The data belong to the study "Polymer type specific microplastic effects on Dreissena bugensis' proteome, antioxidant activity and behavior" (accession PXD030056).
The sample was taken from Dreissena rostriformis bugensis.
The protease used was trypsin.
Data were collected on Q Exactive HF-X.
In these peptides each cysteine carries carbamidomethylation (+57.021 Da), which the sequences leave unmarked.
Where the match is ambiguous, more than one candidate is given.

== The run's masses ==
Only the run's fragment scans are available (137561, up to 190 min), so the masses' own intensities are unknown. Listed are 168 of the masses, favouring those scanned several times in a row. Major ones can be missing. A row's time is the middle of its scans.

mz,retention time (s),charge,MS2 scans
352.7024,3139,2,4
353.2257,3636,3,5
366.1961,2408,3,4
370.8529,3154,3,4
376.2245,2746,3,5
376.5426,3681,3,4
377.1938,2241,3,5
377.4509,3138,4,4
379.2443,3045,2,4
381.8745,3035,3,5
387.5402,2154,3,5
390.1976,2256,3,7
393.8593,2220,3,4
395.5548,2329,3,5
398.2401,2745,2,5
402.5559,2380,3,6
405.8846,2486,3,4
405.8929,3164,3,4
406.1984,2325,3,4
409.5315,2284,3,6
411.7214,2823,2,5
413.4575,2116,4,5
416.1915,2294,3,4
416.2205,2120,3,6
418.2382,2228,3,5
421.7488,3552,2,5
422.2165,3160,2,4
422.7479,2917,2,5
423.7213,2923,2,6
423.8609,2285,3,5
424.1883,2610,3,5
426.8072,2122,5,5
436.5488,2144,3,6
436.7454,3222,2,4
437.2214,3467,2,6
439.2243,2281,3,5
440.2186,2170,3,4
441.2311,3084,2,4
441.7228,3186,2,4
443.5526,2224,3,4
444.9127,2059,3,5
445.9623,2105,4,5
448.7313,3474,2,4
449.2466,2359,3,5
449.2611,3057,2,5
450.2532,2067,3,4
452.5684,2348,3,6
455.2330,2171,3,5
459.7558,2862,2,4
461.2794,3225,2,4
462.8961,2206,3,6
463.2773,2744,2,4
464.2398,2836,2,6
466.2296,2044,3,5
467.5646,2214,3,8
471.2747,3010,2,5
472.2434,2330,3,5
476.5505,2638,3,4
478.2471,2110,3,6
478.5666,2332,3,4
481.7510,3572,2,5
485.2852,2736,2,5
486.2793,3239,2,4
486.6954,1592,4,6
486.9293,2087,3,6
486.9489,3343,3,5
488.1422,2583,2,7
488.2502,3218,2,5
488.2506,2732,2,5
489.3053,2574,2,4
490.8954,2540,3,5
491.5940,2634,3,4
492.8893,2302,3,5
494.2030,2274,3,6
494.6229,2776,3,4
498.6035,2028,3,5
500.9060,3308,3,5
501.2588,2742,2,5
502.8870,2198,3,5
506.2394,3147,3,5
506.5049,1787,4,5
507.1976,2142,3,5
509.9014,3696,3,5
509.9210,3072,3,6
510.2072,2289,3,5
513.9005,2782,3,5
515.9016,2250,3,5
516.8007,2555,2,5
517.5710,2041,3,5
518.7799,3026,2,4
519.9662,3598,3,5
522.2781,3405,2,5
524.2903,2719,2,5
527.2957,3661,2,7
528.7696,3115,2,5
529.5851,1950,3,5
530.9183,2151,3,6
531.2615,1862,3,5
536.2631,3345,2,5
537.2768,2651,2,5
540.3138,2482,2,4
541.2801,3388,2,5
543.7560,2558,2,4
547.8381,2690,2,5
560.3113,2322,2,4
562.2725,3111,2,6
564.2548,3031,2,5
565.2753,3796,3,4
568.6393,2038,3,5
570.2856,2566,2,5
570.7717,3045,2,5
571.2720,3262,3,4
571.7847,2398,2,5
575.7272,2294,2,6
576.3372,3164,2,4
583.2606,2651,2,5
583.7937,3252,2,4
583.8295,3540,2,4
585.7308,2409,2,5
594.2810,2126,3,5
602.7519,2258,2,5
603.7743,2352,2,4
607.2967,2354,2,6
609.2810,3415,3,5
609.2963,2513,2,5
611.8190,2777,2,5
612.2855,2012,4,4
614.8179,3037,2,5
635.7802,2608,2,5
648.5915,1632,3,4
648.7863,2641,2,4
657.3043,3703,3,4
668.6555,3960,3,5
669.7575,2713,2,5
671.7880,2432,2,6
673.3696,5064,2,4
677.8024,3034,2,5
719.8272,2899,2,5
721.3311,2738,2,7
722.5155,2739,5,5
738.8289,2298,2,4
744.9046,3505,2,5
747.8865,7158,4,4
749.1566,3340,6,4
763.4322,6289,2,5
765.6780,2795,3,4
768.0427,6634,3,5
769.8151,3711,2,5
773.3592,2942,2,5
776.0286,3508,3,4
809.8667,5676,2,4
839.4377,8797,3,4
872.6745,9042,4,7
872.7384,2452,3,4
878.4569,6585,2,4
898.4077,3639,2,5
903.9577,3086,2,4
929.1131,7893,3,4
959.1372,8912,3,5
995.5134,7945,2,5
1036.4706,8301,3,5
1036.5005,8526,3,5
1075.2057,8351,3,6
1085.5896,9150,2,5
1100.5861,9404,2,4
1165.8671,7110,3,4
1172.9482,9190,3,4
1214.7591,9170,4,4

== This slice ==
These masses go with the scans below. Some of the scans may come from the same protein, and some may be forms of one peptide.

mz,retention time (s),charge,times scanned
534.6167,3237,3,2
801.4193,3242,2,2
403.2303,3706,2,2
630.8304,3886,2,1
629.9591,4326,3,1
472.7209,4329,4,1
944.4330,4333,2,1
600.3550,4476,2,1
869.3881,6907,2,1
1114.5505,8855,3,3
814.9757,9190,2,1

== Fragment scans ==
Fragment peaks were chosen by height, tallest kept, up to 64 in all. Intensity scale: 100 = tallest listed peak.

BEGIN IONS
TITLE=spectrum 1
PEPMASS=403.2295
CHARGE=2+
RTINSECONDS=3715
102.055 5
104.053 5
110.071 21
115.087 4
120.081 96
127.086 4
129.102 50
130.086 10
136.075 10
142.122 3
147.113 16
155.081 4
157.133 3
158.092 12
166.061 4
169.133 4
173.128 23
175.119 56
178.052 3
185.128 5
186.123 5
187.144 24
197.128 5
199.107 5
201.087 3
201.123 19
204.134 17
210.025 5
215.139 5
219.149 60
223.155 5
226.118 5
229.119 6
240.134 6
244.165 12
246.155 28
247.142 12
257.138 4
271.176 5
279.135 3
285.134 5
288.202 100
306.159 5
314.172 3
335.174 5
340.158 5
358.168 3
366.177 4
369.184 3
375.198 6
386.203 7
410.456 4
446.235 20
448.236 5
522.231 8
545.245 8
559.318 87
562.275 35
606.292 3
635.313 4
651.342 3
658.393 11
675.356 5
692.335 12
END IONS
Candidates, best first:
1. FVLAEAR 0.90
Ion assignments: {"imm(F)": 120.081, "y5": 559.318, "a2": 219.149, "y1": 175.119, "y2": 246.155, "y4": 446.235, "y1-17": 158.092, "b2": 247.142, "y6": 658.393, "y3": 375.198, "imm(E)": 102.055, "LA internal": 185.128, "AE internal": 201.087, "LAE internal": 314.172, "LA-28 internal": 157.133, "y3-17": 358.168}

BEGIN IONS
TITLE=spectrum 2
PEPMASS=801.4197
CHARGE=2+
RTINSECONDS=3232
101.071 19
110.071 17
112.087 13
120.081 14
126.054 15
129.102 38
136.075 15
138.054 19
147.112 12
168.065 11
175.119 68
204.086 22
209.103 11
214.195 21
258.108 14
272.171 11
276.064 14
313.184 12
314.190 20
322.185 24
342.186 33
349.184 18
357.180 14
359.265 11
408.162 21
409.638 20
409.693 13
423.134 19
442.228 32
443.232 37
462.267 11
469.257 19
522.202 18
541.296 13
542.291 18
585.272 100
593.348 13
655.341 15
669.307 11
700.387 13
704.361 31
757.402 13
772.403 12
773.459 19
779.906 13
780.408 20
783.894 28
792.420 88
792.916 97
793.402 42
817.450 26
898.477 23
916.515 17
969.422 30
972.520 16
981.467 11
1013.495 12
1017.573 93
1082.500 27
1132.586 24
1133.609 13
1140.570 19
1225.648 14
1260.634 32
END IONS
Candidates, best first:
1. AGGRQDTVINQISSR 0.99
Ion assignments: {"b6": 585.272, "precursor-17^2": 792.916, "y9": 1017.573, "precursor-18^2": 792.420, "y1": 175.119, "b4": 342.186, "y11": 1260.634, "y6": 704.361, "y7": 817.450, "y10": 1132.586, "b9": 898.477, "a4": 314.190, "b11": 1140.570, "a2": 101.071, "y3": 349.184, "y8": 916.515, "y14-17^2": 757.402, "imm(R-17)": 112.087, "b7-17": 669.307, "y4": 462.267}

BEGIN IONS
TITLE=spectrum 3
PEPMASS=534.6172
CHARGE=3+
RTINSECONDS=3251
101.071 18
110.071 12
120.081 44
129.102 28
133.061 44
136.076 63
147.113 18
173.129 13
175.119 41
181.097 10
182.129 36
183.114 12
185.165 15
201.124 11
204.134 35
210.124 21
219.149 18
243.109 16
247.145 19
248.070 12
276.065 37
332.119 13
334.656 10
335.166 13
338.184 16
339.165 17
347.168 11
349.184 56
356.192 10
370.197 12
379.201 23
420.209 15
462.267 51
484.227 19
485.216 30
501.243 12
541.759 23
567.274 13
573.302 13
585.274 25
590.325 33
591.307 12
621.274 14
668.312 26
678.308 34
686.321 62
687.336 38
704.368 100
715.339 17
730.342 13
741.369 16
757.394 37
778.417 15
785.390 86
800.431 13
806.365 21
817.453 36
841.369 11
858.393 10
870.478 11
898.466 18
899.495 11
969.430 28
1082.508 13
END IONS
Same neutral mass as scan 2, at another charge and at about the same time. Recurring here: that scan's b6, b9, y1, y3, y4, y6 and y7.
Candidates, best first:
1. AGGRQDTVINQISSR 0.99
Ion assignments: {"y6": 704.368, "b8": 785.390, "b7": 686.321, "y3": 349.184, "y4": 462.267, "y1": 175.119, "y6-17": 687.336, "y14-17^2": 757.394, "y7": 817.453, "y5": 590.325, "b7-18": 668.312, "b6": 585.274, "a2": 101.071, "b9": 898.466, "NQ internal": 243.109, "y7-17": 800.431, "TV-28 internal": 173.129, "y5-17": 573.302, "RQDT internal": 501.243, "TV-18 internal": 183.114, "y8-17": 899.495, "TV internal": 201.124, "a9": 870.478, "b7-18^2": 334.656, "INQ internal": 356.192}
Apparently also in the isolation window: DCFVIYQGHHGDR/3 at m/z 535.24, with b2 276.065, y3 347.168, y4 484.227, y6 678.308, y7 806.365, y8 969.430, y9 1082.508

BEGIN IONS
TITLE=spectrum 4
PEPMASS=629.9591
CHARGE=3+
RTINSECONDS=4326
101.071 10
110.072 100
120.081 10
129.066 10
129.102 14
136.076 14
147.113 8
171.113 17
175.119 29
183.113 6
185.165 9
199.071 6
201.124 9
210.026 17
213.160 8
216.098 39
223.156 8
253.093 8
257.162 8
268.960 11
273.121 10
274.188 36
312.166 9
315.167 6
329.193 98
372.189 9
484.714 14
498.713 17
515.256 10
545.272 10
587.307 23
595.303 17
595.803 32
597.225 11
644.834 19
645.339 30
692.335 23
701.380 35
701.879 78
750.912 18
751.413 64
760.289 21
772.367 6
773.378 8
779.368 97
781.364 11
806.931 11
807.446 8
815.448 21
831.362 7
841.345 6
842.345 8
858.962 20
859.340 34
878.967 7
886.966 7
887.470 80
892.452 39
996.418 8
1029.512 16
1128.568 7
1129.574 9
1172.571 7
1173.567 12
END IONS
Candidates, best first:
1. TNEHDYVHISFTDGPR 0.99
Ion assignments: {"imm(H)": 110.072, "y3": 329.193, "y7": 779.368, "y8": 892.452, "b2": 216.098, "y1": 175.119, "y6": 692.335, "b6": 760.289, "b8^2": 498.713, "y9": 1029.512, "imm(Y)": 136.076, "b5": 597.225, "y9^2": 515.256, "y5": 545.272, "imm(F)": 120.081, "y3-17": 312.166, "IS internal": 201.124, "HD internal": 253.093, "b8": 996.418, "b7-18": 841.345, "y13^2": 772.367, "IS-18 internal": 183.113, "b2-17": 199.071}

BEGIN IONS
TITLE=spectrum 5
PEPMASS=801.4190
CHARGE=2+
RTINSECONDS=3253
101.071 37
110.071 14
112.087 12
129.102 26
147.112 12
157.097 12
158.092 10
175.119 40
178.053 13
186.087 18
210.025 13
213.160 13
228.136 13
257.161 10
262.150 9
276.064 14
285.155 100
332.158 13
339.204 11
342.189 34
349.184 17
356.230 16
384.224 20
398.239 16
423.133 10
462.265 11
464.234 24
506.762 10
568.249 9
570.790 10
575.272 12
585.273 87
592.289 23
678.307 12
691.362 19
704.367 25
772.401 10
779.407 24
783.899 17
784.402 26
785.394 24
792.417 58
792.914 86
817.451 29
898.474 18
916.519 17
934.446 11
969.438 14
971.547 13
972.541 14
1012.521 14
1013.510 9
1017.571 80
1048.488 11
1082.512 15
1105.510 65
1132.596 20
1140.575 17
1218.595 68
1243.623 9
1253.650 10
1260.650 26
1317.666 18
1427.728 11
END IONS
Same precursor as scan 2 and at about the same time. Shared peaks include that scan's y3, y4, y6, y7, y8, y9, y10 and y11.
Candidates, best first:
1. AGGRQDTVINQISSR 0.99
Ion assignments: {"b6": 585.273, "precursor-17^2": 792.914, "y9": 1017.571, "precursor-18^2": 792.417, "y1": 175.119, "a2": 101.071, "b4": 342.189, "y7": 817.451, "y11": 1260.650, "y6": 704.367, "b8": 785.394, "y10": 1132.596, "b9": 898.474, "b3": 186.087, "y8": 916.519, "b11": 1140.575, "y3": 349.184, "b10": 1012.521, "VI internal": 213.160, "IN internal": 228.136, "y3-17": 332.158, "imm(R-17)": 112.087, "b14": 1427.728, "y4": 462.265, "b12": 1253.650, "a3": 158.092, "b10^2": 506.762, "b11^2": 570.790, "y2": 262.150, "y11-17": 1243.623, "b6-17": 568.249}

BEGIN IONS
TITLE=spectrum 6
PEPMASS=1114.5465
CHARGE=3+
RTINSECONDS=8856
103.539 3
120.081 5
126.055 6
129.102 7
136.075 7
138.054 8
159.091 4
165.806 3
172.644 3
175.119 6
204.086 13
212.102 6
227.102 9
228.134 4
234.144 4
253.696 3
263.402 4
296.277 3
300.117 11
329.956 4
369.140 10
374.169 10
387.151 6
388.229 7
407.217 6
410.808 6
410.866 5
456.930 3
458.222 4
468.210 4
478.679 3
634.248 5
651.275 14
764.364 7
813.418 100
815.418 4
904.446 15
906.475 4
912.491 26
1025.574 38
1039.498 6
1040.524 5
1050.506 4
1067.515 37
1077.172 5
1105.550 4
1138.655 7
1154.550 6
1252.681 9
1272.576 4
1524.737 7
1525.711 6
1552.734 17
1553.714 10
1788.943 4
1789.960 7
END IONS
Candidates, best first:
1. QRVEEYVYPSDSVPEFYNILVPNVDNVR isolated at M+1 0.75
2. QRVEEYVYPSDSVPEFYN[Deamidated]ILVPNVDNVR 0.10
The extra dalton could be deamidation or an isotope peak.
Ion assignments, taking the likeliest candidate: {"y7": 813.418, "y9": 1025.574, "b8": 1067.515, "y8": 912.491, "b13": 1552.734, "b7": 904.446, "PEFYN internal": 651.275, "PSD internal": 300.117, "PEF internal": 374.169, "y11": 1252.681, "PE internal": 227.102, "PEFYNI internal": 764.364, "a13": 1524.737, "y3": 388.229, "y15+i": 1789.960, "y10": 1138.655, "imm(Y)": 136.075, "PSDS internal": 387.151, "b26-17^2": 1525.711, "y1": 175.119, "y7^2": 407.217, "PN internal": 212.102, "imm(F)": 120.081, "b8-17": 1050.506, "y15": 1788.943, "NI internal": 228.134}

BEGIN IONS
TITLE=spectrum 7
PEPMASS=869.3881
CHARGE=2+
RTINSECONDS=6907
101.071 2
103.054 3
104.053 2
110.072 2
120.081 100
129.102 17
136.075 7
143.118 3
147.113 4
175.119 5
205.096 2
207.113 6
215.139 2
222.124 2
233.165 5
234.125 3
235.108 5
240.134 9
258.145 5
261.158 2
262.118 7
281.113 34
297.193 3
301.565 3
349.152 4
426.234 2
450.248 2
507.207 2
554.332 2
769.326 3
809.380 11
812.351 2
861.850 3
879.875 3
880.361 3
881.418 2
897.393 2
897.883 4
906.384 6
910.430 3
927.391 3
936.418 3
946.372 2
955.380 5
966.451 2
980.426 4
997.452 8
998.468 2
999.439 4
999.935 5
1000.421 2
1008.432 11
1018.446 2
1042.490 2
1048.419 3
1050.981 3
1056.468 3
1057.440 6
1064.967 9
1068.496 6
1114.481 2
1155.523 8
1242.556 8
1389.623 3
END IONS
Candidates, best first:
1. SFNFSSASTPMMFQR 0.99
Ion assignments: {"imm(F)": 120.081, "b10-18": 1008.432, "y6": 809.380, "y11": 1242.556, "y8": 997.452, "y10": 1155.523, "FN internal": 262.118, "a2": 207.113, "y9": 1068.496, "y1": 175.119, "b2": 235.108, "y8-17": 980.426, "b3": 349.152, "FN-28 internal": 234.125, "y7": 910.430, "y12": 1389.623, "y3": 450.248, "imm(M)": 104.053, "PMMF internal": 507.207, "imm(Q)": 101.071}

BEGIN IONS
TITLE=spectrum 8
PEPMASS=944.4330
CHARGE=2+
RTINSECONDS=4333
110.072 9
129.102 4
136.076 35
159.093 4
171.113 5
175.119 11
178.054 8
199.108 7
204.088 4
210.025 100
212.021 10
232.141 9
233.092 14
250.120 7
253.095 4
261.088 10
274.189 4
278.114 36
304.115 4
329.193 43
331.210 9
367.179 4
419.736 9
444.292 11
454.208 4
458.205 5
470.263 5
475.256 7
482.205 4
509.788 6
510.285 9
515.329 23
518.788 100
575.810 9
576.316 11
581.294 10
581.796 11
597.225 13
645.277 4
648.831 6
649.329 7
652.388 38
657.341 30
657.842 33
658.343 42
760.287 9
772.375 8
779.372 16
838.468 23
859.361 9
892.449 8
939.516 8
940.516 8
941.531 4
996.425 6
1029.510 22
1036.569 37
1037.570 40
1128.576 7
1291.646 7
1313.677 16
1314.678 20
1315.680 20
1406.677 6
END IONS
Same neutral mass as scan 4, in a different charge state and at about the same time. Shared peaks include that scan's b6, b8, y1, y3, y7, y8, y9 and y13^2.
Candidates, best first:
1. TNEHDYVHISFTDGPR 0.99
Ion assignments: {"y3": 329.193, "imm(Y)": 136.076, "y9": 1029.510, "y7": 779.372, "b5": 597.225, "y1": 175.119, "imm(H)": 110.072, "b7": 859.361, "b6": 760.287, "y13^2": 772.375, "y8": 892.449, "y10": 1128.576, "y11": 1291.646, "b8": 996.425, "y12": 1406.677, "a4": 454.208, "b4": 482.205}

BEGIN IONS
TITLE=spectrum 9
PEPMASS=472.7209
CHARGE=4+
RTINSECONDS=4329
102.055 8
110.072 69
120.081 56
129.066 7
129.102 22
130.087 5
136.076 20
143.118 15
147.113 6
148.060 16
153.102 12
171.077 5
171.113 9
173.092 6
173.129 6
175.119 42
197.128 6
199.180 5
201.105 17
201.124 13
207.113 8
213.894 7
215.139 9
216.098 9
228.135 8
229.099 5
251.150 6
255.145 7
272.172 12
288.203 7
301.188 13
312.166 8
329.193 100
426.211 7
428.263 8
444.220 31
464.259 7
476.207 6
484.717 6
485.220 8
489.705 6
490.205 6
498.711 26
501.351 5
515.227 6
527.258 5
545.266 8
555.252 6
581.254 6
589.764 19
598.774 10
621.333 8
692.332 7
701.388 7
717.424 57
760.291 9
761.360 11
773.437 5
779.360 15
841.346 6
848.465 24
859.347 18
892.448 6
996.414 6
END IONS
The same neutral mass as scan 4, at another charge and at about the same time. Recurring here: scan 4's b8, b8^2, y1, y3, y5, y6, y7 and y8.
Candidates, best first:
1. TNEHDYVHISFTDGPR 0.99
Ion assignments: {"y3": 329.193, "imm(H)": 110.072, "imm(F)": 120.081, "y1": 175.119, "y4": 444.220, "b8^2": 498.711, "imm(Y)": 136.076, "b10-18^2": 589.764, "b7": 859.347, "y7": 779.360, "IS internal": 201.124, "y2": 272.172, "y7-18": 761.360, "b10^2": 598.774, "b6": 760.291, "b2": 216.098, "imm(E)": 102.055, "y5": 545.266, "y3-17": 312.166, "y4-18": 426.211, "y6": 692.332, "y2-17": 255.145, "HDYV internal": 515.227, "HI internal": 251.150, "IS-28 internal": 173.129, "b8": 996.414, "b8-17^2": 490.205, "b8-18^2": 489.705, "b7-18": 841.346, "b9^2": 555.252, "y8": 892.448, "y5-18": 527.258}

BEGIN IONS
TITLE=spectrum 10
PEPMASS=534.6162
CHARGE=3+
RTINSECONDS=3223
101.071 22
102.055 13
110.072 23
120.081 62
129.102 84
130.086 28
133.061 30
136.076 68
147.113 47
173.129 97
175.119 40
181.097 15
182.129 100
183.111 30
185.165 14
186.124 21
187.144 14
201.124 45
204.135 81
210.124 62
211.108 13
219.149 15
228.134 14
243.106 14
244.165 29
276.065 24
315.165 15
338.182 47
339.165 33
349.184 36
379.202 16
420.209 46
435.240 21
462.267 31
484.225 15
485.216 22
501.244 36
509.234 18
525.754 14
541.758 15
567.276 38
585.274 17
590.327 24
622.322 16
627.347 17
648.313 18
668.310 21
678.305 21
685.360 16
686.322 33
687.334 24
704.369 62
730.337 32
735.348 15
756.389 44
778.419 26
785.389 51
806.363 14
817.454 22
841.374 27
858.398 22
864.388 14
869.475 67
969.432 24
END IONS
The same neutral mass as scan 2, in a different charge state and at about the same time. Shared peaks include that scan's b6, y1, y3, y4, y6 and y7.
Candidates, best first:
1. AGGRQDTVINQISSR 0.99
Ion assignments: {"y6": 704.369, "b8": 785.389, "y1": 175.119, "y3": 349.184, "b7": 686.322, "y4": 462.267, "y5": 590.327, "y7": 817.454, "a2": 101.071, "b7-18": 668.310, "b6": 585.274, "y11-17^2": 622.322}
Apparently also in the isolation window: DCFVIYQGHHGDR/3 at m/z 535.24, with b2 276.065, y4 484.225, y6 678.305, y7 806.363, y8 969.432

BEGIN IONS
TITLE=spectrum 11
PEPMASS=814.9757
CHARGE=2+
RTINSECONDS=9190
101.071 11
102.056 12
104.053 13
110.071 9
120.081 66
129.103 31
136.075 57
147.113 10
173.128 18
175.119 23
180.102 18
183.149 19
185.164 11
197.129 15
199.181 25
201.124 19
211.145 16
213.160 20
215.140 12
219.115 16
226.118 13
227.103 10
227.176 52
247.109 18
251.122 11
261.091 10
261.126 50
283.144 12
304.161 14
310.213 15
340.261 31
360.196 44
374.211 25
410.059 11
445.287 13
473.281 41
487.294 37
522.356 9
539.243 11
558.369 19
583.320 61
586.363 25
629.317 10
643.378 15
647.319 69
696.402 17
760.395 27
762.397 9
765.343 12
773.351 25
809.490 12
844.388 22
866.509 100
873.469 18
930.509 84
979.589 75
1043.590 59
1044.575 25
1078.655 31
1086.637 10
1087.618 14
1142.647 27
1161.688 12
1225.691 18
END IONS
Candidates, best first:
1. ILLM[Oxidation]VIGLIPEVM[Oxidation]R 0.99
Ion assignments: {"y8-64": 866.509, "y8": 930.509, "y9-64": 979.589, "y5": 647.319, "y5-64": 583.320, "y9": 1043.590, "b2": 227.176, "LM[Oxidation]V internal": 360.196, "LLM[Oxidation]V internal": 473.281, "b4": 487.294, "y10-64": 1078.655, "b3": 340.261, "y6": 760.395, "y10": 1142.647, "b5": 586.363, "LLM[Oxidation] internal": 374.211, "a2": 199.181, "y1": 175.119, "a5": 558.369, "y11-64": 1225.691, "y6-64": 696.402, "imm(M)": 104.053, "imm(E)": 102.056, "y7-64": 809.490, "y5-18": 629.317}

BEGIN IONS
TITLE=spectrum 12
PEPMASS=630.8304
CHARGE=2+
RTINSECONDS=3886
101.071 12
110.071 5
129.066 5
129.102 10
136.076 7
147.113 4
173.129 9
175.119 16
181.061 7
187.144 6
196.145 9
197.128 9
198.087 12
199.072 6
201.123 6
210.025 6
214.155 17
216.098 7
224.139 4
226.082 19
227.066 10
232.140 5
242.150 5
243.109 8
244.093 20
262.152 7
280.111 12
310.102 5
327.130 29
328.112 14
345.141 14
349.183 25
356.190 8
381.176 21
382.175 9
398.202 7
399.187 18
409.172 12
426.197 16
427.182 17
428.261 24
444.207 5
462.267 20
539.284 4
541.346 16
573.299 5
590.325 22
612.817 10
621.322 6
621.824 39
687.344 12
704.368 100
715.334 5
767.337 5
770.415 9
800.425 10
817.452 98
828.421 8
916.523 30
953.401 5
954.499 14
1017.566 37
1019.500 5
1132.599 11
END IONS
Relative to scan 5, the neutral mass is about 341.18 Da lighter. Recurring here: that scan's y2, y3, y4, y6, y7, y8, y9 and y10. Shifted by that mass: scan 5's b6 to 244.093 (b2 here), b8 to 444.207 (b4 here).
Candidates, best first:
1. QDTVINQISSR 0.99
Ion assignments: {"y6": 704.368, "y7": 817.452, "precursor-18^2": 621.824, "y9": 1017.566, "y8": 916.523, "b3-18": 327.130, "y3": 349.183, "y5": 590.325, "b2": 244.093, "y4": 462.267, "b2-18": 226.082, "QI-28 internal": 214.155, "b4-17": 427.182, "b4-18": 426.197, "y1": 175.119, "b3-17": 328.112, "b3": 345.141, "y6-17": 687.344, "a1": 101.071, "y10": 1132.599, "b2-17": 227.066, "y7-17": 800.425, "TV-28 internal": 173.129, "INQ internal": 356.190, "NQ internal": 243.109, "y2": 262.152, "a2": 216.098, "TV internal": 201.123, "QI internal": 242.150, "b4": 444.207, "y5-17": 573.299, "b5-18": 539.284}

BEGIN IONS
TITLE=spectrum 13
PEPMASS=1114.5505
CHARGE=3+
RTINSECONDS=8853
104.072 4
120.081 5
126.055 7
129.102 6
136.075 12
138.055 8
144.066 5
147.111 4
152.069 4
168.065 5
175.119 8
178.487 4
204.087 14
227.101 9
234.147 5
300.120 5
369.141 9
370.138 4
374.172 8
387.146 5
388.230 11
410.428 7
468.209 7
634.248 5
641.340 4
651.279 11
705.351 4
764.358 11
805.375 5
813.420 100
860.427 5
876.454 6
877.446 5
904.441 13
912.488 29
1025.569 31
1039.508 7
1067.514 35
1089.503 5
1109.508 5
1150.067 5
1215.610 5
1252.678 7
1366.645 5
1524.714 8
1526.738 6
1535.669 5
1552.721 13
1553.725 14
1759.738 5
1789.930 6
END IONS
Candidates, best first:
1. QRVEEYVYPSDSVPEFYNILVPNVDNVR isolated at M+1 0.65
2. QRVEEYVYPSDSVPEFYN[Deamidated]ILVPNVDNVR 0.25
The extra dalton could be deamidation or an isotope peak.
Ion assignments, taking the likeliest candidate: {"y7": 813.420, "b8": 1067.514, "y9": 1025.569, "y8": 912.488, "b13+i": 1553.725, "b13": 1552.721, "b7": 904.441, "imm(Y)": 136.075, "PEFYNI internal": 764.358, "y3": 388.230, "PEFYN internal": 651.279, "PE internal": 227.101, "PEF internal": 374.172, "y1": 175.119, "a7": 876.454, "PSD internal": 300.120, "imm(F)": 120.081, "b6": 805.375}

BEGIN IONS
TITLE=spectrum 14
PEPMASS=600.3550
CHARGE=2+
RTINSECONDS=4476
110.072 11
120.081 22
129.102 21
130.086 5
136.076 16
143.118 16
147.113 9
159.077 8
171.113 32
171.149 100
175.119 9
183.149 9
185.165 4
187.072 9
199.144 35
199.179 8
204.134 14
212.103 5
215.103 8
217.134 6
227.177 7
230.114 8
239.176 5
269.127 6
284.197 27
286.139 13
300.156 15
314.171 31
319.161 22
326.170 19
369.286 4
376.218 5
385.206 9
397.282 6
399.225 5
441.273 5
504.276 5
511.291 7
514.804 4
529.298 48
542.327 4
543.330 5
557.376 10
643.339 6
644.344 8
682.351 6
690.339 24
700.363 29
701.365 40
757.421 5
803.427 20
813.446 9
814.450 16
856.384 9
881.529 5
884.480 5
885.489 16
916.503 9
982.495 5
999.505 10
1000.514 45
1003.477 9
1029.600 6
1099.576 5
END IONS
Candidates, best first:
1. AVLLIGEQGTAK 0.99
Ion assignments: {"b2": 171.113, "b3": 284.197, "y7": 690.339, "y1-18": 129.102, "y8": 803.427, "a2": 143.118, "y1": 147.113, "y9": 916.503, "y10": 1029.600, "b4": 397.282, "y1-17": 130.086, "y4": 376.218, "y5": 504.276, "a4": 369.286}

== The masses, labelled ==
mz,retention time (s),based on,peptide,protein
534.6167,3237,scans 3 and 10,AGGRQDTVINQISSR,Uncharacterized protein (A0A9D4RQ45)
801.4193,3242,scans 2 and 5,AGGRQDTVINQISSR,Uncharacterized protein (A0A9D4RQ45)
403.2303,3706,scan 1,FVLAEAR,Uncharacterized protein (A0A9D4RQ45)
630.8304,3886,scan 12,QDTVINQISSR,Uncharacterized protein (A0A9D4RQ45)
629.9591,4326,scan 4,TNEHDYVHISFTDGPR,Uncharacterized protein (A0A9D4RQ45)
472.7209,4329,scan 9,TNEHDYVHISFTDGPR,Uncharacterized protein (A0A9D4RQ45)
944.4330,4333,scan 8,TNEHDYVHISFTDGPR,Uncharacterized protein (A0A9D4RQ45)
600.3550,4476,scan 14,AVLLIGEQGTAK,Uncharacterized protein (A0A9D4DBR8)
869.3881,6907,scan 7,SFNFSSASTPMMFQR,Uncharacterized protein (A0A9D4DBR8)
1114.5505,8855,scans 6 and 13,QRVEEYVYPSDSVPEFYNILVPNVDNVR isolated at M+1 (uncertain),Uncharacterized protein (A0A9D4DBR8)
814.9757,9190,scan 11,ILLM[Oxidation]VIGLIPEVM[Oxidation]R,Uncharacterized protein (A0A9D4RQ45)

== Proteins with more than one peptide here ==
- Scans 1, 2, 3, 4, 5, 8, 9, 10, 11 and 12: 5 peptides of Uncharacterized protein (DPMN_000644, A0A9D4RQ45, Dreissena polymorpha). These scans cover residues 115-130, 138-152, 160-173 and 321-327 of its 433 residues.
- Scans 6, 7, 13 and 14: 3 peptides of Uncharacterized protein (DPMN_048519, A0A9D4DBR8, Dreissena polymorpha). These scans cover residues 2133-2160, 2174-2185 and 2205-2219 of its 2569 residues.